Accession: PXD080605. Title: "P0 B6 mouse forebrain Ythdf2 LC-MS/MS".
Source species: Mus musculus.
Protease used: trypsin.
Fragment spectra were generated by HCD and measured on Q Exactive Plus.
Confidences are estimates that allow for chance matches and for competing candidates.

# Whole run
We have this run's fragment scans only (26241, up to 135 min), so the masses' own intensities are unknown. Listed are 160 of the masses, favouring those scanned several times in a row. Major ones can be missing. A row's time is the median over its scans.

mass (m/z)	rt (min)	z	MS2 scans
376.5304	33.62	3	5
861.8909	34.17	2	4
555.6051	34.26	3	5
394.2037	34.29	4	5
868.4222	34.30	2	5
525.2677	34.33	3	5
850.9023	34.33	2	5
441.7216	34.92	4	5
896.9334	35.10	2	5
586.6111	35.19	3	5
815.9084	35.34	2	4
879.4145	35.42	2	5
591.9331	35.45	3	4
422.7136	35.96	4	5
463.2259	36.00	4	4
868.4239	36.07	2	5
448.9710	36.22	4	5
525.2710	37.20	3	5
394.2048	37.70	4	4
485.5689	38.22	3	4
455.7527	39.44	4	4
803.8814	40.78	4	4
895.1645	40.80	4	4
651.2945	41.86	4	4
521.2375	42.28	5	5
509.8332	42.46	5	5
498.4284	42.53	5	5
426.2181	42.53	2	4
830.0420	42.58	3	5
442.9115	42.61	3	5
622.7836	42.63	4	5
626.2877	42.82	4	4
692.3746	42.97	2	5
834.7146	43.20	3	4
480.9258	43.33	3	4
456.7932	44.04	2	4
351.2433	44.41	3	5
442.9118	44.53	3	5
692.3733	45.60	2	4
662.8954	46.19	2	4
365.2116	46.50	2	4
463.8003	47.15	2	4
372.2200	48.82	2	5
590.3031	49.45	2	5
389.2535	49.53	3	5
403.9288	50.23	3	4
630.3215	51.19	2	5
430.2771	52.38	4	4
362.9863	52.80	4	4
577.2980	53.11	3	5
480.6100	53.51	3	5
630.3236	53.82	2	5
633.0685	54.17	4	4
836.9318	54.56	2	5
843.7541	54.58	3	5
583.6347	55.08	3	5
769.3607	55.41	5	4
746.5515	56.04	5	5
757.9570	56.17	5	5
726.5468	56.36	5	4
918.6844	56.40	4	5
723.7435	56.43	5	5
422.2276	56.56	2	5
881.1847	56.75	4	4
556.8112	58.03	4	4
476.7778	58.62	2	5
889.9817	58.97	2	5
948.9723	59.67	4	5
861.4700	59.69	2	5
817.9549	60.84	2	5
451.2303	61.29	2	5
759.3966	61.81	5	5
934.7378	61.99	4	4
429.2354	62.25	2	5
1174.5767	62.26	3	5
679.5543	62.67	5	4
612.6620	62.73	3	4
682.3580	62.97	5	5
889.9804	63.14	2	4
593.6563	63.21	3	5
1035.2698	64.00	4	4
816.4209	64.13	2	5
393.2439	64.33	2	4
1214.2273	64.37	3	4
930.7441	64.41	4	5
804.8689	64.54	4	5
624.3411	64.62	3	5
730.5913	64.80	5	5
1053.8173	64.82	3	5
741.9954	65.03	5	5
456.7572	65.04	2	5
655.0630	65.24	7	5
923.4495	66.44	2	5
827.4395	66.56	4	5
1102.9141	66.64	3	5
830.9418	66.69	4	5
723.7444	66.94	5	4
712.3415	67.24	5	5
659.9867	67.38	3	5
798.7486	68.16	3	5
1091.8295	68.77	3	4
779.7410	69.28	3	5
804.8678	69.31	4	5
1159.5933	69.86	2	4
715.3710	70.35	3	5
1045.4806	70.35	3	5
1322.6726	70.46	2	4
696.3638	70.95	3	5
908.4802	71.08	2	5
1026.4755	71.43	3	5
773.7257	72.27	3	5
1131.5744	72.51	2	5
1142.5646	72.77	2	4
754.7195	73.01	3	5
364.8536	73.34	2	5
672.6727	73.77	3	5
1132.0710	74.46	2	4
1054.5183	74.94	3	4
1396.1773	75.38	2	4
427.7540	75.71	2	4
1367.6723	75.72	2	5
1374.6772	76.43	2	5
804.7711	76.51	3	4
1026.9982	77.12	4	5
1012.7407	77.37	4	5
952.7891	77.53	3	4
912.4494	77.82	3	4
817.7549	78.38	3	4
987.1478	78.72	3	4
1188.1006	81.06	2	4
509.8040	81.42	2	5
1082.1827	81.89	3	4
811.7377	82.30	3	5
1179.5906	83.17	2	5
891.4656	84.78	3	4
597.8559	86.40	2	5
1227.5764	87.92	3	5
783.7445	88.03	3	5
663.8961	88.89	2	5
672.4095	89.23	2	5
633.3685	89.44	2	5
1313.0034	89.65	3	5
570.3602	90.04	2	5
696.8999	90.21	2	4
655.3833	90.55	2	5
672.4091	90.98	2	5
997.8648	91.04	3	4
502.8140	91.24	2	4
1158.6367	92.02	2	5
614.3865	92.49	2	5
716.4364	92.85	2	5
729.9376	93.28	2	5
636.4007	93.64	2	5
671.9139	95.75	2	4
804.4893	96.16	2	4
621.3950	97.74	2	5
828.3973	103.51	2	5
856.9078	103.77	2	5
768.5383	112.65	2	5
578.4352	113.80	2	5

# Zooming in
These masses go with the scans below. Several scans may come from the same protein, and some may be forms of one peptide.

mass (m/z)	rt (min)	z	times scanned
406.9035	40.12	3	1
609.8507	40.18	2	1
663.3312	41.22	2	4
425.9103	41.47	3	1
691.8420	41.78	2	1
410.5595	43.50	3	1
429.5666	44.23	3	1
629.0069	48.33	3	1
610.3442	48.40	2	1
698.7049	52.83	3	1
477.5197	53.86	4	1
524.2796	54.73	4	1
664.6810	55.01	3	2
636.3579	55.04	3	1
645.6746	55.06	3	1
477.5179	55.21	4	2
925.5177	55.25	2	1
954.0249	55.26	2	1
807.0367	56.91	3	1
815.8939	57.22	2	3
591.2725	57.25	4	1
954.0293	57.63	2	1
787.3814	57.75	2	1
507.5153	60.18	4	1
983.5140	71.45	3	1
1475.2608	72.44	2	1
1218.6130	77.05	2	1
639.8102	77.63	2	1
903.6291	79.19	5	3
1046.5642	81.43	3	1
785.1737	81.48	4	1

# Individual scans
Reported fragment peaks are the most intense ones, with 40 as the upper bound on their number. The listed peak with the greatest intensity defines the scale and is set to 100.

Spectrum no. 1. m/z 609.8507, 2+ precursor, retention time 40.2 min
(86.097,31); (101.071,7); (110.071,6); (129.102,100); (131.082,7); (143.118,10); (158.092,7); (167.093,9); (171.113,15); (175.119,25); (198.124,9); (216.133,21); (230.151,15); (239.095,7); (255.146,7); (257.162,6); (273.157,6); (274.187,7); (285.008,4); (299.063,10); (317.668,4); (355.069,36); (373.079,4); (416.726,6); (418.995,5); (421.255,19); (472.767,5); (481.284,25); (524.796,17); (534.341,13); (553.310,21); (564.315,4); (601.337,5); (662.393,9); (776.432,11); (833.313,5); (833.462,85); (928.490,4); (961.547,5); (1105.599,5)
Explained peaks: 175.119 (y1), 274.187 (y2), 421.255 (y3), 534.341 (y4), 662.393 (y5), 776.432 (y6), 833.462 (y7), 961.547 (y8), 481.284 (y8++), 524.796 (y9++), 1105.599 (y10), 553.310 (y10++), 171.113 (b2), 158.092 (y1-NH3), 257.162 (y2-NH3), 472.767 (y8-NH3++), 928.490 (b9-NH3), 143.118 (a2), 230.151 (a3), 601.337 (precursor-NH3++), 198.124 (internal SK-H2O), 216.133 (internal SK), 255.146 (internal GSK-H2O), 273.157 (internal GSK), 86.097 (L/I immonium), 101.071 (Q immonium)
Putative peptide: LGSKGNQIFVR [0.99]

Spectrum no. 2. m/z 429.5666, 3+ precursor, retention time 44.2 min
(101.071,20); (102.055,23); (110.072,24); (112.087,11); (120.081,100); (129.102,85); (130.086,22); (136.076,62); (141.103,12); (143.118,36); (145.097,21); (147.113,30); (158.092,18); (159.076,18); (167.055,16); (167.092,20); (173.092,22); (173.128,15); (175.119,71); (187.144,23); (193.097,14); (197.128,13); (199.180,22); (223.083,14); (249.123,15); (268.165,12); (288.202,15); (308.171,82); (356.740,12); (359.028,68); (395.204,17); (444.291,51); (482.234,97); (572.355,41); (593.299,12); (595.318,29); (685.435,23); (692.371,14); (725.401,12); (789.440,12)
Explained peaks: 175.119 (y1), 395.204 (y3), 482.234 (y4), 595.318 (y5), 308.171 (b2), 593.299 (b5), 692.371 (b6), 158.092 (y1-NH3), 110.072 (H immonium), 112.087 (R-NH3 immonium), 136.076 (Y immonium)
Putative peptide: IH(+57.02)PTSVISGYR [0.40]; else (+57.02)-IHPTSVISGYR [0.35]

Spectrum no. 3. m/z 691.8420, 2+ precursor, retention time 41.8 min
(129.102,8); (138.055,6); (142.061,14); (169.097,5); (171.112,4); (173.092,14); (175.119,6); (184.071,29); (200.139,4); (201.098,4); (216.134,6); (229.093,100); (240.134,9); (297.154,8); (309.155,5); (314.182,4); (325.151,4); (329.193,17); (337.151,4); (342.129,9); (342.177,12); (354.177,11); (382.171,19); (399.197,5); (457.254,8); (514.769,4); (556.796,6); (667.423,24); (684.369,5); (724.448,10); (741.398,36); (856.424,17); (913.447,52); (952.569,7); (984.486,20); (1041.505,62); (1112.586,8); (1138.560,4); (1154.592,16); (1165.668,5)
Explained peaks: 175.119 (y1), 329.193 (y3), 856.424 (y9), 984.486 (y10), 1041.505 (y11), 1154.592 (y12), 229.093 (b3), 342.177 (b4), 399.197 (b5), 201.098 (a3), 314.182 (a4), 171.112 (internal GL)
Putative peptide: (+57.02)-GGGLGQGVQGDAGPR [0.35]

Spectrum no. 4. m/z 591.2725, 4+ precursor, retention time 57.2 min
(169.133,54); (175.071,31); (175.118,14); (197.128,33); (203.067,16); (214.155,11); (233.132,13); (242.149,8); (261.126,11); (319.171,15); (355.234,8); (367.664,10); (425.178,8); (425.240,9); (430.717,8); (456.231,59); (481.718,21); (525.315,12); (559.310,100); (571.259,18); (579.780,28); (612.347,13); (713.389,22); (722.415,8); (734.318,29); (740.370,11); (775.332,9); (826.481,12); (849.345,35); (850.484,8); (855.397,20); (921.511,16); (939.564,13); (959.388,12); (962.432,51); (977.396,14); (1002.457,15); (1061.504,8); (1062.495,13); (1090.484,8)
Explained peaks: 175.118 (y1), 319.171 (y3), 456.231 (y4), 571.259 (y5), 734.318 (y6), 367.664 (y6++), 849.345 (y7), 425.178 (y7++), 962.432 (y8), 481.718 (y8++), 1061.504 (y9), 579.780 (y10++), 203.067 (b2), 977.396 (b9), 1090.484 (b10), 959.388 (b9-H2O), 175.071 (a2), 169.133 (internal PV-CO), 197.128 (internal PV), 425.240 (internal PVLD)
Putative peptide: DSFDDRGPSLNPVLDYDHGSR [0.99]

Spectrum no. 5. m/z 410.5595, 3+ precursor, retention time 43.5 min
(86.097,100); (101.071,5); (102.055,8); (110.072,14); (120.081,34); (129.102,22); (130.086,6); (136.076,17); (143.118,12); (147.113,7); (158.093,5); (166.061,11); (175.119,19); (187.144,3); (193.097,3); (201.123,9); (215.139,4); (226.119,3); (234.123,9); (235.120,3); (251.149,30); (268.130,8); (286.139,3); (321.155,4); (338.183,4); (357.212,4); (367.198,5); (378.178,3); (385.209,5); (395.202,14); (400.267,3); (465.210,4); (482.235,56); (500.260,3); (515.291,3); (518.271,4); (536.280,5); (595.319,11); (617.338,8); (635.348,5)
Explained peaks: 175.119 (y1), 338.183 (y2), 395.202 (y3), 482.235 (y4), 595.319 (y5), 251.149 (b2), 536.280 (b5), 635.348 (b6), 158.093 (y1-NH3), 321.155 (y2-NH3), 378.178 (y3-NH3), 465.210 (y4-NH3), 518.271 (b5-H2O), 617.338 (b6-H2O), 201.123 (internal IS), 235.120 (internal HP), 268.130 (internal PTS-H2O), 286.139 (internal PTS), 357.212 (internal VISG), 385.209 (internal PTSV), 86.097 (L/I immonium), 110.072 (H immonium), 136.076 (Y immonium)
Putative peptide: IHPTSVISGYR [0.99]

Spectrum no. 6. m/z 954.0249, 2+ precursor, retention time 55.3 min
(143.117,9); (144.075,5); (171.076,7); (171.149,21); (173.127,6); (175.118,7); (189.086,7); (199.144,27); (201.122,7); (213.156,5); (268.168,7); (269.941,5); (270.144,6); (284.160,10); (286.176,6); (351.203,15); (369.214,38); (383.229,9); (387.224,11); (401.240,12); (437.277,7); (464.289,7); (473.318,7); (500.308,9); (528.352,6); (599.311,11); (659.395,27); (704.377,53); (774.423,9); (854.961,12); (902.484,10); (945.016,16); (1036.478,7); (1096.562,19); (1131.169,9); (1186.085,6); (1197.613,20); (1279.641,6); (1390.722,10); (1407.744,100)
Explained peaks: 473.318 (y4), 659.395 (y5), 774.423 (y6), 902.484 (y7), 1096.562 (y8), 1197.613 (y9), 599.311 (y9++), 1407.744 (y11), 704.377 (y11++), 854.961 (y14++), 199.144 (b2), 286.176 (b3), 387.224 (b4), 500.308 (b5), 1390.722 (y11-NH3), 268.168 (b3-H2O), 369.214 (b4-H2O), 171.149 (a2), 945.016 (precursor-H2O++), 171.076 (internal ST-H2O), 189.086 (internal ST), 401.240 (internal VSTL)
Putative peptide: VVSTLPITH(+57.02)QDWLRGK [0.90]

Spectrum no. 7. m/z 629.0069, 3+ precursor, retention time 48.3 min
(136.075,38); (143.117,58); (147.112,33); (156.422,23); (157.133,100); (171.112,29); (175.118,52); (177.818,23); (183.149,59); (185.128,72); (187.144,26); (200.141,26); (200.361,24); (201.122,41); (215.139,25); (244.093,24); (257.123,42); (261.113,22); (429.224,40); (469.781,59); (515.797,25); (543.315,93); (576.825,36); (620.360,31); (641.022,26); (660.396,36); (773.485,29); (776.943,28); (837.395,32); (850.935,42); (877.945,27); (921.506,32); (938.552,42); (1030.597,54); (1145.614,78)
Explained peaks: 147.112 (y1), 660.396 (y6), 773.485 (y7), 1030.597 (y10), 515.797 (y10++), 1145.614 (y11), 850.935 (y17++), 185.128 (b2), 877.945 (y18-NH3++), 157.133 (a2), 244.093 (internal GEG), 257.123 (internal GQA)
Putative peptide: LAGEGQAIDGAELSKGQLK [0.90]

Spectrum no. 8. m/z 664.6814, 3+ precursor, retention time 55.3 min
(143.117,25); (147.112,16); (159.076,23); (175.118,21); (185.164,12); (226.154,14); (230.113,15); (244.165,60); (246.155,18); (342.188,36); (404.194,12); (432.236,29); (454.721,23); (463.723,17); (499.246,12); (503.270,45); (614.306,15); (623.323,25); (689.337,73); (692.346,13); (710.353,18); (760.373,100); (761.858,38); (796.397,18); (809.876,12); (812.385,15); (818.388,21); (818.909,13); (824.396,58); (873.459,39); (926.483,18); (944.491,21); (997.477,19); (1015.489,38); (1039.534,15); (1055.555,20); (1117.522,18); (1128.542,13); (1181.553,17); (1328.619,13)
Explained peaks: 147.112 (y1), 244.165 (y2), 1055.555 (y9), 342.188 (b3), 623.323 (b6), 710.353 (b7), 824.396 (b8), 1181.553 (b11), 1328.619 (b12), 761.858 (b14++), 818.388 (b15++), 226.154 (y2-H2O), 692.346 (b7-H2O), 404.194 (b8-NH3++), 809.876 (b15-NH3++), 499.246 (internal PSSNI)
Putative peptide: (+57.02)-RGAPPSSNIEDFHGLLPK [0.70]

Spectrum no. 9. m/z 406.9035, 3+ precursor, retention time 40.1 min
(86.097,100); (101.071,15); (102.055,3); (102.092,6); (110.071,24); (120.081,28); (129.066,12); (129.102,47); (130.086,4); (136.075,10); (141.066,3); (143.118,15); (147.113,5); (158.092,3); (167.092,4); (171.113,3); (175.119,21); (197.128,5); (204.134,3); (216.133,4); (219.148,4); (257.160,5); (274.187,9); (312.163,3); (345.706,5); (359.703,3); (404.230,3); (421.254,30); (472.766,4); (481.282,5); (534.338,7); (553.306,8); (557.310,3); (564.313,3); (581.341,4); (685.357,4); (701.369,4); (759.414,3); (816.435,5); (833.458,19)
Same neutral mass as scan 1, at another charge and at about the same time. The peaks in common include that scan's b2, y1, y2, y3, y4, y7, y8++ and y10++.
Explained peaks: 175.119 (y1), 274.187 (y2), 421.254 (y3), 534.338 (y4), 833.458 (y7), 481.282 (y8++), 553.306 (y10++), 171.113 (b2), 557.310 (b6), 685.357 (b7), 158.092 (y1-NH3), 257.160 (y2-NH3), 404.230 (y3-NH3), 759.414 (y6-NH3), 816.435 (y7-NH3), 472.766 (y8-NH3++), 143.118 (a2), 216.133 (internal SK), 86.097 (L/I immonium), 101.071 (Q immonium), 120.081 (F immonium)
Putative peptide: LGSKGNQIFVR [0.99]

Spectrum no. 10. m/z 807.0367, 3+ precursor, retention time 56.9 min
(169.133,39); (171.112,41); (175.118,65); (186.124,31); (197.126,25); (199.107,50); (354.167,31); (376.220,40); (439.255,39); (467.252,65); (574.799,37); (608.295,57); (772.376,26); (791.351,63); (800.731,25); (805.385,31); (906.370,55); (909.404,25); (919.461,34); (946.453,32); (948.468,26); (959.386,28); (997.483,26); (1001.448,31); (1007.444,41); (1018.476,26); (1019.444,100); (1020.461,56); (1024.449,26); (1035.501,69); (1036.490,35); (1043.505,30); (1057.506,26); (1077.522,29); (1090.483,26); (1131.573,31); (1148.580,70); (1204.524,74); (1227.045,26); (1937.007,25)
Explained peaks: 175.118 (y1), 791.351 (y6), 906.370 (y7), 1019.444 (y8), 608.295 (y10++), 1035.501 (y18++), 1090.483 (b10), 1204.524 (b11), 1001.448 (y8-H2O), 805.385 (y14-NH3++), 959.386 (b9-H2O)
Putative peptide: DSFDDRGPSLNPVLDYDH(+57.02)GSR [0.25]; else DSFDDRGPSLNPVLDYD(+57.02)HGSR [0.15]

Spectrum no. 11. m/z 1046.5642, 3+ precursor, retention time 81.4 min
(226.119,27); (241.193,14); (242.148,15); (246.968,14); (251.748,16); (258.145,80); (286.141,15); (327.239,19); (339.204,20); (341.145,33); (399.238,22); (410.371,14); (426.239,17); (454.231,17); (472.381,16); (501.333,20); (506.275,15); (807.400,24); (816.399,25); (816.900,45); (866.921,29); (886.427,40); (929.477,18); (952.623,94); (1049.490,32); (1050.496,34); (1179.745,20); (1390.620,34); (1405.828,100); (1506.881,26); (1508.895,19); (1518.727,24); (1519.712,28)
Explained peaks: 501.333 (y4), 952.623 (y8), 1179.745 (y10), 1405.828 (y12), 1506.881 (y13), 286.141 (b2), 886.427 (b7), 1049.490 (b8), 1390.620 (b11), 1518.727 (b12), 816.399 (b13++), 866.921 (b14++), 807.400 (b13-H2O++), 258.145 (a2), 226.119 (internal PQ), 242.148 (internal QI), 339.204 (internal LPQ), 341.145 (internal PEN), 454.231 (internal PENL), 816.900 (b13++ 13C), 1050.496 (b8 13C)
Putative peptide: D(+57.02)LDELSRYPEDKITPENLPQILLQLK [0.20]; else (+57.02)-DLDELSRYPEDKITPENLPQILLQLK [0.10]

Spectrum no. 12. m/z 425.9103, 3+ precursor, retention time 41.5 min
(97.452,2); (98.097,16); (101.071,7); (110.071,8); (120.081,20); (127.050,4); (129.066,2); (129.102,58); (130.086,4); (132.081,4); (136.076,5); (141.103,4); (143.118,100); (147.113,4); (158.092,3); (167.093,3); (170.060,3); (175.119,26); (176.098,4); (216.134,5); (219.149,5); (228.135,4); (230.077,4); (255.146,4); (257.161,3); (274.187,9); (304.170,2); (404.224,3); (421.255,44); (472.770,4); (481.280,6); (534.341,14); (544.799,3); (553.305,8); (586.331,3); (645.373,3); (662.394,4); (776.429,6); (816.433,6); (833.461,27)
Relative to scan 9, this peptide measures about 57.02 Da heavier. Shared peaks include that scan's y1, y2, y3, y4, y7, y8++ and y10++. Moved by the same mass: scan 9's b2 to 228.135.
Explained peaks: 175.119 (y1), 274.187 (y2), 421.255 (y3), 534.341 (y4), 662.394 (y5), 776.429 (y6), 833.461 (y7), 481.280 (y8++), 553.305 (y10++), 228.135 (b2), 158.092 (y1-NH3), 257.161 (y2-NH3), 404.224 (y3-NH3), 645.373 (y5-NH3), 816.433 (y7-NH3), 472.770 (y8-NH3++), 544.799 (y10-NH3++), 143.118 (a1), 216.134 (internal SK), 101.071 (Q immonium), 120.081 (F immonium)
Putative peptide: (+57.02)-LGSKGNQIFVR [0.90]

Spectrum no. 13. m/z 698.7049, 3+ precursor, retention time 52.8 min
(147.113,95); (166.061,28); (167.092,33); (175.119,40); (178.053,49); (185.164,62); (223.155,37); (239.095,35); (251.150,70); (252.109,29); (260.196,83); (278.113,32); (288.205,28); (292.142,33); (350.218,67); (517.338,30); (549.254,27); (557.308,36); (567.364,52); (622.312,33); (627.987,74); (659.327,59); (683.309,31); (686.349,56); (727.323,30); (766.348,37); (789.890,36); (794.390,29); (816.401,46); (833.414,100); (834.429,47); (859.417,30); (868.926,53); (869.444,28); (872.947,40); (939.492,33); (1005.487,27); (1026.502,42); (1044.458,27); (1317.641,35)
Explained peaks: 147.113 (y1), 260.196 (y2), 517.338 (y5), 939.492 (y9), 1026.502 (y10), 1317.641 (y12), 659.327 (y12++), 816.401 (y15++), 872.947 (y16++), 627.987 (y17+++), 350.218 (b3), 859.417 (b16-H2O++), 185.164 (a2)
Putative peptide: VIHLSNLPH(+57.02)SGYSDSAVLK [0.40]

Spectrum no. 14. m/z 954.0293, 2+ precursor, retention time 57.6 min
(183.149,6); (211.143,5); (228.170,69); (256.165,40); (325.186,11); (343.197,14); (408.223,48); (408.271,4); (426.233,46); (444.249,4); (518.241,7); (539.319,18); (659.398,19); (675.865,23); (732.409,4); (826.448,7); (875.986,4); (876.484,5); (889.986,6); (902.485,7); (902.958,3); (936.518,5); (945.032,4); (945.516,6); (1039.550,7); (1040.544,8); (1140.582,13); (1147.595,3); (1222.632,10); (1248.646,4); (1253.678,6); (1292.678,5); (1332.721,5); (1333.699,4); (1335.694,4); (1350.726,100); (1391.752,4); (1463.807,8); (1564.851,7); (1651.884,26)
Explained peaks: 659.398 (y5), 902.485 (y7), 1039.550 (y8), 1140.582 (y9), 1253.678 (y10), 1350.726 (y11), 675.865 (y11++), 1463.807 (y12), 732.409 (y12++), 1564.851 (y13), 1651.884 (y14), 826.448 (y14++), 875.986 (y15++), 256.165 (b2), 343.197 (b3), 444.249 (b4), 1248.646 (b11), 1332.721 (y11-H2O), 1333.699 (y11-NH3), 325.186 (b3-H2O), 426.233 (b4-H2O), 539.319 (b5-H2O), 228.170 (a2), 945.032 (precursor-H2O++), 945.516 (precursor-NH3++), 183.149 (internal LP-CO), 211.143 (internal LP), 876.484 (y15++ 13C), 1040.544 (y8 13C)
Putative peptide: (+57.02)-VVSTLPITHQDWLRGK [0.85]

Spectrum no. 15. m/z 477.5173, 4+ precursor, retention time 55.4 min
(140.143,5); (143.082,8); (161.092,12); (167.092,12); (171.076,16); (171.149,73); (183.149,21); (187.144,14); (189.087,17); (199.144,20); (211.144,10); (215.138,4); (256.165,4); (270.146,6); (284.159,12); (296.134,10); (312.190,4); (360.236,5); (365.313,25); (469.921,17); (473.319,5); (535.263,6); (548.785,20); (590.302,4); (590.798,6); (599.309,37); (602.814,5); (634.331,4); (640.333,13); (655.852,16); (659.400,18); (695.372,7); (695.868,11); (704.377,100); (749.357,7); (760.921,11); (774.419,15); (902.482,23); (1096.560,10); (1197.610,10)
The same neutral mass as scan 6, in a different charge state and at about the same time. Shared peaks include scan 6's y4, y5, y6, y7, y8, y9, y9++ and y11++.
Explained peaks: 360.236 (y3), 473.319 (y4), 659.400 (y5), 774.419 (y6), 902.482 (y7), 1096.560 (y8), 548.785 (y8++), 1197.610 (y9), 599.309 (y9++), 655.852 (y10++), 704.377 (y11++), 469.921 (y11+++), 760.921 (y12++), 199.144 (b2), 590.302 (y9-H2O++), 590.798 (y9-NH3++), 695.372 (y11-H2O++), 695.868 (y11-NH3++), 171.149 (a2), 161.092 (internal ST-CO), 171.076 (internal ST-H2O), 183.149 (internal LP-CO), 187.144 (internal TL-CO), 189.087 (internal ST), 211.144 (internal LP), 215.138 (internal TL), 296.134 (internal TH(+57.02)), 312.190 (internal TLP), 634.331 (internal PITH(+57.02)Q), 749.357 (internal PITH(+57.02)QD)
Putative peptide: VVSTLPITH(+57.02)QDWLRGK [0.90]

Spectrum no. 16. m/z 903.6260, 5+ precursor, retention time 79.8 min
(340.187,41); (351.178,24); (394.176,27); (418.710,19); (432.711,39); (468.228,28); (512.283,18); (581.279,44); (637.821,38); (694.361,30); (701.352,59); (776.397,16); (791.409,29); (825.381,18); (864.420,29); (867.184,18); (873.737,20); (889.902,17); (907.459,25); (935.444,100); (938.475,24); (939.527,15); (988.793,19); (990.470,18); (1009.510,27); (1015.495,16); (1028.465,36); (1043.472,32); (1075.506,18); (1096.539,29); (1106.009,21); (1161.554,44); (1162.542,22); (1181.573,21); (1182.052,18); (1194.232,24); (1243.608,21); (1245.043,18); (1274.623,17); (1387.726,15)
Explained peaks: no assignments
Putative peptide: not identified
Some peaks fit a peptide that may have been co-isolated: ALYDTFSAFGNILSC(+57.02)K/2 at m/z 903.94, with 394.176 (y3), 791.409 (y7), 938.475 (y8), 1009.510 (y9), 1096.539 (y10), 1243.608 (y11)

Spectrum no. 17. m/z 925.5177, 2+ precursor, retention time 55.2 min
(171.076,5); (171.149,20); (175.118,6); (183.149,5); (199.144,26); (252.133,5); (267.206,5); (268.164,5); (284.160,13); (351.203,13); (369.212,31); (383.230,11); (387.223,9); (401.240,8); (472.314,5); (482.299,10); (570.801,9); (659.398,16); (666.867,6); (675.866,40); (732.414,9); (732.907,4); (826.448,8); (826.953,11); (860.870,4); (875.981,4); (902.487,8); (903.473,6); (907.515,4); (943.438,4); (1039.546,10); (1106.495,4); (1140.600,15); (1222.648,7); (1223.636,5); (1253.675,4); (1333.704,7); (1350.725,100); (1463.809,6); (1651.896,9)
Relative to scan 6, this peptide measures about 57.01 Da lighter. The peaks in common include scan 6's b2, b4, y5 and y7. Moved by the same mass, divided by the ion's charge: that scan's y8 to 1039.546, y9 to 1140.600, y9++ to 570.801, y11 to 1350.725, y11++ to 675.866.
Explained peaks: 659.398 (y5), 902.487 (y7), 1039.546 (y8), 1140.600 (y9), 570.801 (y9++), 1253.675 (y10), 1350.725 (y11), 675.866 (y11++), 1463.809 (y12), 732.414 (y12++), 1651.896 (y14), 826.448 (y14++), 875.981 (y15++), 199.144 (b2), 387.223 (b4), 1333.704 (y11-NH3), 666.867 (y11-H2O++), 268.164 (b3-H2O), 369.212 (b4-H2O), 482.299 (b5-H2O), 171.149 (a2), 401.240 (internal VSTL), 826.953 (y14++ 13C)
Putative peptide: VVSTLPITHQDWLRGK [0.99]

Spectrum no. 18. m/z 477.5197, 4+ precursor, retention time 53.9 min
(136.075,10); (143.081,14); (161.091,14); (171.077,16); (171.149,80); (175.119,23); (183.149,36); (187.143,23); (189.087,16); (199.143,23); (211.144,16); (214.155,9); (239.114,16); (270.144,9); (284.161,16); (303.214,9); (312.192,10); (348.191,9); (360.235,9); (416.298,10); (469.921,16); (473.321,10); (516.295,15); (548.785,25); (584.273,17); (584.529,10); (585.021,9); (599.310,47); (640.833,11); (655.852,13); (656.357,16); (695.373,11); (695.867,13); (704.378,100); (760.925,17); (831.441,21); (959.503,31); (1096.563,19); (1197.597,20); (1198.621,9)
The same precursor as scan 15, but 2 min earlier. A modification may sit on another residue here, which would move the fragments between the two sites. Shared peaks include that scan's y4, y8, y8++, y9++, y10++, y11++, y11+++ and y12++.
Explained peaks: 360.235 (y3), 473.321 (y4), 831.441 (y6), 959.503 (y7), 1096.563 (y8), 548.785 (y8++), 599.310 (y9++), 655.852 (y10++), 704.378 (y11++), 469.921 (y11+++), 760.925 (y12++), 199.143 (b2), 695.373 (y11-H2O++), 695.867 (y11-NH3++), 171.149 (a2), 161.091 (internal ST-CO), 171.077 (internal ST-H2O), 183.149 (internal LP-CO), 189.087 (internal ST), 211.144 (internal LP), 239.114 (internal TH), 312.192 (internal TLP), 656.357 (y10++ 13C)
Putative peptide: VVSTLPITHQD(+57.02)WLRGK [0.70]

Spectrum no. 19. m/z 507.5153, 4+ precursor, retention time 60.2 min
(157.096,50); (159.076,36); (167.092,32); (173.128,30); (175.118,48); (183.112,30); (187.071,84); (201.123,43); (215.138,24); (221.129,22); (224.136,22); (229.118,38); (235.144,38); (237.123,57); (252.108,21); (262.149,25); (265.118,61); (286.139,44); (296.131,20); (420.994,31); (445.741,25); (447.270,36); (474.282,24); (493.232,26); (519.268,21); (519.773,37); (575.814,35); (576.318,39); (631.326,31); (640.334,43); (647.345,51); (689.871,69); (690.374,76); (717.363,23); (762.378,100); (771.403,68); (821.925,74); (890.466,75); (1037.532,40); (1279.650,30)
Explained peaks: 175.118 (y1), 262.149 (y2), 447.270 (y4), 224.136 (y4++), 647.345 (y6), 762.378 (y7), 890.466 (y8), 445.741 (y8++), 1037.532 (y9), 519.268 (y9++), 575.814 (y10++), 1279.650 (y11), 640.334 (y11++), 689.871 (y12++), 771.403 (y13++), 821.925 (y14++), 157.096 (b2), 286.139 (b3), 631.326 (y11-H2O++), 717.363 (b13-H2O++), 159.076 (internal GE-CO), 173.128 (internal VT-CO), 183.112 (internal VT-H2O), 187.071 (internal GE), 201.123 (internal VT), 229.118 (internal EV), 237.123 (internal TY-CO), 265.118 (internal TY), 576.318 (y10++ 13C), 690.374 (y12++ 13C)
Putative peptide: VGEVTYVELFKDAEGKSR [0.99]

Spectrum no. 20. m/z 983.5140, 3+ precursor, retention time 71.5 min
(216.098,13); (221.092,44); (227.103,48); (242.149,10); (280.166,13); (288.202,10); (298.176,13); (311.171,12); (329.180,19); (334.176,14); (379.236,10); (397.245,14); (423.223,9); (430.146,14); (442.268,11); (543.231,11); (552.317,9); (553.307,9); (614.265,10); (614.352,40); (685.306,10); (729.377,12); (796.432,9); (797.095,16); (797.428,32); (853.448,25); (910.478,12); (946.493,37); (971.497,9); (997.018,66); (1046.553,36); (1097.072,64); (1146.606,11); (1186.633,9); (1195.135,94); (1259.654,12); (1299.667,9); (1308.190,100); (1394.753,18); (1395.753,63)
Explained peaks: 796.432 (y15++), 853.448 (y16++), 946.493 (y17++), 997.018 (y18++), 1046.553 (y19++), 1097.072 (y20++), 1146.606 (y21++), 1195.135 (y22++), 1259.654 (y23++), 1308.190 (y24++), 221.092 (b2), 334.176 (b3), 1186.633 (y22-NH3++), 1299.667 (y24-NH3++), 216.098 (internal TN), 227.103 (internal PE), 280.166 (internal PVT-H2O), 298.176 (internal PVT), 311.171 (internal LTN-H2O), 329.180 (internal LTN), 397.245 (internal PVTV), 423.223 (internal PEPV)
Putative peptide: GYLPEPVTVTWNSGTLTNGVRTFPSVR [0.90]

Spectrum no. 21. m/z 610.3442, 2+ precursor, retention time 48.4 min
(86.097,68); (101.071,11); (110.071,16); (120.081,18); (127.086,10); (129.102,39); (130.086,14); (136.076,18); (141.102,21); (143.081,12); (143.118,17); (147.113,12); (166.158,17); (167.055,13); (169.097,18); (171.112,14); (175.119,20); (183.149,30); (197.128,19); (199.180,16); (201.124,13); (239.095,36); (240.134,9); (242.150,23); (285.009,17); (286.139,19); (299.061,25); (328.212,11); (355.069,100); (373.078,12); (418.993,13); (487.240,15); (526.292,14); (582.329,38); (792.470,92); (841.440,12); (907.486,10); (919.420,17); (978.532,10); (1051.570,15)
Explained peaks: 175.119 (y1), 582.329 (y6), 792.470 (y8), 907.486 (y9), 978.532 (y10), 143.081 (b2), 242.150 (b3), 240.134 (internal PAA), 286.139 (internal VAD), 86.097 (L/I immonium)
Putative peptide: AAVADPIPAAPAR [0.99]

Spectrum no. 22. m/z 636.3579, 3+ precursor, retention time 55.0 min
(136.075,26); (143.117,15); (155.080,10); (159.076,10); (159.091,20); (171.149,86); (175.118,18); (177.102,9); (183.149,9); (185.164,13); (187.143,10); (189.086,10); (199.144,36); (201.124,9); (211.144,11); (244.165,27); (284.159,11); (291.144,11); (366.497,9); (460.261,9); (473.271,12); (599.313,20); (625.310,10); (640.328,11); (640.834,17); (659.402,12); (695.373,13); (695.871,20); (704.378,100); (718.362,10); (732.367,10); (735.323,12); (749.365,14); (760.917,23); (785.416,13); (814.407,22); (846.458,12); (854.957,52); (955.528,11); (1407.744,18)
Explained peaks: 659.402 (y5), 599.313 (y9++), 1407.744 (y11), 704.378 (y11++), 760.917 (y12++), 854.957 (y14++), 199.144 (b2), 695.373 (y11-H2O++), 695.871 (y11-NH3++), 846.458 (y14-NH3++), 171.149 (a2), 183.149 (internal LP-CO), 189.086 (internal ST), 211.144 (internal LP), 159.091 (W immonium)
Putative peptide: VVSTLPITH(+57.02)QDWLRGK [0.25]; else VVSTLPITHQD(+57.02)WLRGK [0.15]

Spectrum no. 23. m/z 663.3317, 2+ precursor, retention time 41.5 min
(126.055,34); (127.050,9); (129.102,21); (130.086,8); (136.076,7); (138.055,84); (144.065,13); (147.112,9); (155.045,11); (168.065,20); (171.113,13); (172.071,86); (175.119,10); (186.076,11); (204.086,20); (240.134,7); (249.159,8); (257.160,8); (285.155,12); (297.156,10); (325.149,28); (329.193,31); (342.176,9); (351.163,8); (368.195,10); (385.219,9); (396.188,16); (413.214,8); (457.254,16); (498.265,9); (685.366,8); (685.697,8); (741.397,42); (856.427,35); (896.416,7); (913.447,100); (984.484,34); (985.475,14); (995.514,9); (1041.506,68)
Explained peaks: 175.119 (y1), 329.193 (y3), 856.427 (y9), 984.484 (y10), 1041.506 (y11), 172.071 (b3), 285.155 (b4), 342.176 (b5), 257.160 (a4), 413.214 (internal QGVQ)
Putative peptide: GGGLGQGVQGDAGPR [0.90]

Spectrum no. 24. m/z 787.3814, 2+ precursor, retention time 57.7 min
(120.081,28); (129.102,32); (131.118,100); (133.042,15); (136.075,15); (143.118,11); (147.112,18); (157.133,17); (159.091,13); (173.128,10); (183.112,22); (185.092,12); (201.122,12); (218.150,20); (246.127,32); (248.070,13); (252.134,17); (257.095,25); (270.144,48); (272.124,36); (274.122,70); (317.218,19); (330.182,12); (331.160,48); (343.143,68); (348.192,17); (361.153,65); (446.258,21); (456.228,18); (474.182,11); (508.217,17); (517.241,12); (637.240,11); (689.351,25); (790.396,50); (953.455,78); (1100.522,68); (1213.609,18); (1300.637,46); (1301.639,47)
Explained peaks: 147.112 (y1), 218.150 (y2), 317.218 (y3), 446.258 (y4), 689.351 (y6), 790.396 (y7), 953.455 (y8), 1100.522 (y9), 1213.609 (y10), 1300.637 (y11), 274.122 (b2), 361.153 (b3), 129.102 (y1-H2O), 201.122 (y2-NH3), 343.143 (b3-H2O), 456.228 (b4-H2O), 246.127 (a2), 248.070 (internal C(+57.02)S), 330.182 (internal SLF-H2O), 348.192 (internal SLF), 474.182 (internal TNEE), 120.081 (F immonium), 133.042 (C(cam) immonium), 136.075 (Y immonium), 1301.639 (y11 13C)
Putative peptide: LC(+57.02)SLFYTNEEVAK [0.99]

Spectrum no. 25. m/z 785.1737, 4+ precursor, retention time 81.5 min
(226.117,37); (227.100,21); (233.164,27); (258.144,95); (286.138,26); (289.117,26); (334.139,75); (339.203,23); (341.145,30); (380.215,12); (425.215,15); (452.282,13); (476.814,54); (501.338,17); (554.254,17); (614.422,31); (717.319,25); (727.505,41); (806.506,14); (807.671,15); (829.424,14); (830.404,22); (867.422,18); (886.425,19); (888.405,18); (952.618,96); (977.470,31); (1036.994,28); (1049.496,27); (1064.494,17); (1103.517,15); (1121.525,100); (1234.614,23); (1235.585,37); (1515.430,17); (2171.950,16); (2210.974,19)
Explained peaks: 501.338 (y4), 614.422 (y5), 727.505 (y6), 952.618 (y8), 476.814 (y8++), 286.138 (b2), 886.425 (b7), 1049.496 (b8), 1036.994 (b17++), 258.144 (a2), 339.203 (internal LPQ), 341.145 (internal PEN)
Putative peptide: D(+57.02)LDELSRYPEDKITPENLPQILLQLK [0.15]; else (+57.02)-DLDELSRYPEDKITPENLPQILLQLK [0.15]

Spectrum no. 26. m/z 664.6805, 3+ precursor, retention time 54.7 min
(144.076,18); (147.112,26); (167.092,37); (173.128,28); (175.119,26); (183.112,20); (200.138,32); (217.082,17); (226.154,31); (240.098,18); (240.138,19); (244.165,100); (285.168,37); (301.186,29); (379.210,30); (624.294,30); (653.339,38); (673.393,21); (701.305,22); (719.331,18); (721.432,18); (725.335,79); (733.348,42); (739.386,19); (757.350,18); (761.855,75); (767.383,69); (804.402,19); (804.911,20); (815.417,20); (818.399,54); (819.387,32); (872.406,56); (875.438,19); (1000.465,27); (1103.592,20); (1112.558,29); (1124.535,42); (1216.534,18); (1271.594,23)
Explained peaks: 147.112 (y1), 244.165 (y2), 721.432 (y6), 1112.558 (y9), 285.168 (b3), 240.138 (b5++), 653.339 (b7), 767.383 (b8), 1124.535 (b11), 1271.594 (b12), 733.348 (b13++), 761.855 (b14++), 818.399 (b15++), 226.154 (y2-H2O), 739.386 (a8)
Putative peptide: RGAPPSSNIEDFH(+57.02)GLLPK [0.90]

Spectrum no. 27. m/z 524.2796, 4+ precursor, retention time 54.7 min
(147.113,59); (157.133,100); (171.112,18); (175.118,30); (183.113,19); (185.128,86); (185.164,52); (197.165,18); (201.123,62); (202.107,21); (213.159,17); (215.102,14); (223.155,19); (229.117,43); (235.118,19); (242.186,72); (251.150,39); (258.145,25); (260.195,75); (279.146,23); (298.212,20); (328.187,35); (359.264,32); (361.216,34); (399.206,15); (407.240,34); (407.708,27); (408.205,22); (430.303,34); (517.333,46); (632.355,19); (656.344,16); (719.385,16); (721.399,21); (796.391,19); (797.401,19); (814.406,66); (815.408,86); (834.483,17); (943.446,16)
Explained peaks: 147.113 (y1), 260.195 (y2), 359.264 (y3), 430.303 (y4), 517.333 (y5), 632.355 (y6), 719.385 (y7), 407.240 (b3), 721.399 (b6), 834.483 (b7), 242.186 (a2), 258.145 (internal SAV)
Putative peptide: (+57.02)-VIHLSNLPHSGYSDSAVLK [0.50]; else VIH(+57.02)LSNLPHSGYSDSAVLK [0.25]

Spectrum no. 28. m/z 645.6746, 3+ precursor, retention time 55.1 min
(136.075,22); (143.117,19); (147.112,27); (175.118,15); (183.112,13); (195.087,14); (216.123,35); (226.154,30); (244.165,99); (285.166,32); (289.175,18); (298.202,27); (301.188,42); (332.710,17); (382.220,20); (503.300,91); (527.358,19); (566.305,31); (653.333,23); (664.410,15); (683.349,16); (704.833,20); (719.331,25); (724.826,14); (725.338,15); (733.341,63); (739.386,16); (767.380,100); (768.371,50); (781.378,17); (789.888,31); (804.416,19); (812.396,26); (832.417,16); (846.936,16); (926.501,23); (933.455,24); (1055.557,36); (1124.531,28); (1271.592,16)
Compared with scan 26, this peptide measures about 57.02 Da lighter. Shared peaks include scan 26's b3, b7, b8, b11, b12, y1 and y2. Moved by the same mass, divided by the ion's charge: scan 26's b13++ to 704.833, b14++ to 733.341, b15++ to 789.888, y6 to 664.410, y9 to 1055.557.
Explained peaks: 147.112 (y1), 244.165 (y2), 527.358 (y5), 664.410 (y6), 332.710 (y6++), 926.501 (y8), 1055.557 (y9), 285.166 (b3), 382.220 (b4), 566.305 (b6), 653.333 (b7), 767.380 (b8), 1124.531 (b11), 1271.592 (b12), 704.833 (b13++), 733.341 (b14++), 789.888 (b15++), 226.154 (y2-H2O), 724.826 (b14-NH3++), 781.378 (b15-NH3++), 739.386 (a8), 195.087 (internal HG)
Putative peptide: RGAPPSSNIEDFHGLLPK [0.99]

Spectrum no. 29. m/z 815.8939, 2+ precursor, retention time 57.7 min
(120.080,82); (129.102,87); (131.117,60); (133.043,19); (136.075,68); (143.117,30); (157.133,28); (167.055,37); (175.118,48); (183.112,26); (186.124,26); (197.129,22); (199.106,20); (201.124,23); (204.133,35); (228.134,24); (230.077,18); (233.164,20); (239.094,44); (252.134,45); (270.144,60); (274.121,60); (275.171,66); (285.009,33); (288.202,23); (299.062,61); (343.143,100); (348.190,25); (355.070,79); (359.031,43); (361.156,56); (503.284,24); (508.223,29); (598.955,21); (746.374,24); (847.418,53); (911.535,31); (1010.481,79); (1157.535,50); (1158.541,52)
Explained peaks: no assignments
Putative peptide: unknown

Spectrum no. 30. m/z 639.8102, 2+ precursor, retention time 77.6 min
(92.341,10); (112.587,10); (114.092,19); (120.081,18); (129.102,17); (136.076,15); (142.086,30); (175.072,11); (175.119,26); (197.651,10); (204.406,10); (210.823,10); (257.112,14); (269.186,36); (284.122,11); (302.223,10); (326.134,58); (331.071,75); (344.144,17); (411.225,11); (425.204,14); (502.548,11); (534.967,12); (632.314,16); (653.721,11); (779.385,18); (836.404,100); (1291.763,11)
Explained peaks: 175.119 (y1), 632.314 (y5), 779.385 (y6), 836.404 (y7), 142.086 (b1), 257.112 (b2), 344.144 (b3), 326.134 (b3-H2O), 425.204 (b4-H2O), 114.092 (a1), 120.081 (F immonium)
Putative peptide: (+42.01)-VDSVGFAEAWR [0.99]

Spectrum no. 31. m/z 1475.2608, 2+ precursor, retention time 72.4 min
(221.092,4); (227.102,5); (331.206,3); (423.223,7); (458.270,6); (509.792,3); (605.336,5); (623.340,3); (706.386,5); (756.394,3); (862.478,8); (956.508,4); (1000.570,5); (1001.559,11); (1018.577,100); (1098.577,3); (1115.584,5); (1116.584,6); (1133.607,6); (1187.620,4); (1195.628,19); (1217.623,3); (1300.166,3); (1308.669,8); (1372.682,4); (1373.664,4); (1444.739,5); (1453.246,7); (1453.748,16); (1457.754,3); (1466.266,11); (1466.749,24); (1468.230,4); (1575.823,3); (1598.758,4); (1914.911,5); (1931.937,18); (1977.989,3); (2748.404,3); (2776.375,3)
Relative to scan 20, this peptide measures about 0.99 Da heavier. The peaks in common include that scan's b2. Moved by the same mass, divided by the ion's charge: that scan's y22++ to 1195.628, y24++ to 1308.669.
Explained peaks: 458.270 (y4), 605.336 (y5), 706.386 (y6), 862.478 (y7), 1018.577 (y9), 1133.607 (y10), 1195.628 (y22++), 1308.669 (y24++), 221.092 (b2), 756.394 (b7), 956.508 (b9), 1931.937 (b18), 1000.570 (y9-H2O), 1001.559 (y9-NH3), 1115.584 (y10-H2O), 1116.584 (y10-NH3), 1217.623 (y11-NH3), 1575.823 (y15-NH3), 1300.166 (y24-NH3++), 1914.911 (b18-NH3), 1466.266 (precursor-H2O++), 1466.749 (precursor-NH3++), 227.102 (internal PE), 423.223 (internal PEPV), 623.340 (internal PEPVTV)
Putative peptide: GYLPEPVTVTWNSGTLTN(+0.98)GVRTFPSVR [0.90]

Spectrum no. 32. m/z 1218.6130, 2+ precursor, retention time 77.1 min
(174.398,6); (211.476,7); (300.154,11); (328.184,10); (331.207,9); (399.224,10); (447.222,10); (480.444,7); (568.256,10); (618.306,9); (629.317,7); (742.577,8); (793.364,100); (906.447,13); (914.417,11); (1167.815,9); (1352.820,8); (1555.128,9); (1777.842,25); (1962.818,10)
Explained peaks: 568.256 (y5), 793.364 (y8), 906.447 (y9), 1777.842 (y18), 328.184 (b3), 399.224 (b4), 300.154 (internal LDA), 447.222 (internal DALF)
Putative peptide: VLDALFPC(+57.02)VQGGTTAIPGAFGC(+57.02)GK [0.90]

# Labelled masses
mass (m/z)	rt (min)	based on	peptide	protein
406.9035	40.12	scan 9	LGSKGNQIFVR	Myef2
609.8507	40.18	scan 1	LGSKGNQIFVR	Myef2
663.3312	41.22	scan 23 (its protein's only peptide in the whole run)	GGGLGQGVQGDAGPR	Yap1 (rests on one peptide)
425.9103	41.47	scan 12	(+57.02)-LGSKGNQIFVR	Myef2
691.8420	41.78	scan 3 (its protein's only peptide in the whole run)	(+57.02)-GGGLGQGVQGDAGPR (only a guess)	Yap1, if the peptide is right (rests on one peptide)
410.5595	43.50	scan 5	IHPTSVISGYR	Tcp1
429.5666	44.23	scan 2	IH(+57.02)PTSVISGYR (only a guess)	Tcp1, if the peptide is right
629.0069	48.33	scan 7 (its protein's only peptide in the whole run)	LAGEGQAIDGAELSKGQLK	Wdr37 (rests on one peptide)
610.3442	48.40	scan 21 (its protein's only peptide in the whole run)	AAVADPIPAAPAR	Atat1 (rests on one peptide)
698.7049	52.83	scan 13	VIHLSNLPH(+57.02)SGYSDSAVLK (only a guess)	Matr3, if the peptide is right
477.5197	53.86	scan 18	VVSTLPITHQD(+57.02)WLRGK (uncertain)	-
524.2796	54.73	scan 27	(+57.02)-VIHLSNLPHSGYSDSAVLK (only a guess)	Matr3, if the peptide is right
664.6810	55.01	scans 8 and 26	RGAPPSSNIEDFH(+57.02)GLLPK	Matr3
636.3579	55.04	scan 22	VVSTLPITH(+57.02)QDWLRGK (only a guess)	-
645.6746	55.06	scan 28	RGAPPSSNIEDFHGLLPK	Matr3
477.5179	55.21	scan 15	VVSTLPITH(+57.02)QDWLRGK	-
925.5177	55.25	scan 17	VVSTLPITHQDWLRGK	-
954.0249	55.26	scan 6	VVSTLPITH(+57.02)QDWLRGK	-
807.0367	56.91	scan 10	DSFDDRGPSLNPVLDYDH(+57.02)GSR (only a guess)	Matr3, if the peptide is right
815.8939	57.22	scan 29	not assigned	-
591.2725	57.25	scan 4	DSFDDRGPSLNPVLDYDHGSR	Matr3
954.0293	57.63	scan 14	(+57.02)-VVSTLPITHQDWLRGK	-
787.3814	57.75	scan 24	LC(+57.02)SLFYTNEEVAK	Matr3
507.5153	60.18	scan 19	VGEVTYVELFKDAEGKSR	Myef2
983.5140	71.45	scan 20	GYLPEPVTVTWNSGTLTNGVRTFPSVR	-
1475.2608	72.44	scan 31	GYLPEPVTVTWNSGTLTN(+0.98)GVRTFPSVR	-
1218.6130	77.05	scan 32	VLDALFPC(+57.02)VQGGTTAIPGAFGC(+57.02)GK	Atp6v1a
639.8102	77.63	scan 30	(+42.01)-VDSVGFAEAWR	Bcr
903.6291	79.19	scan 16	not assigned	-
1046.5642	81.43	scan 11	D(+57.02)LDELSRYPEDKITPENLPQILLQLK (only a guess)	Matr3, if the peptide is right
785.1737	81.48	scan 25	D(+57.02)LDELSRYPEDKITPENLPQILLQLK (only a guess)	Matr3, if the peptide is right

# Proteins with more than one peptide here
- Scans 1, 9, 12 and 19: 2 peptides of Myelin expression factor 2 (Myef2, Q8C854). These scans cover residues 115-132 and 509-519 of its 591 residues.
- Scans 4, 24, 26 and 28: 3 peptides of Matrin-3 (Matr3, Q8K310). These scans cover residues 187-207, 270-287 and 804-816 of its 846 residues. Scans 8, 10, 11, 13, 25 and 27 may belong here too.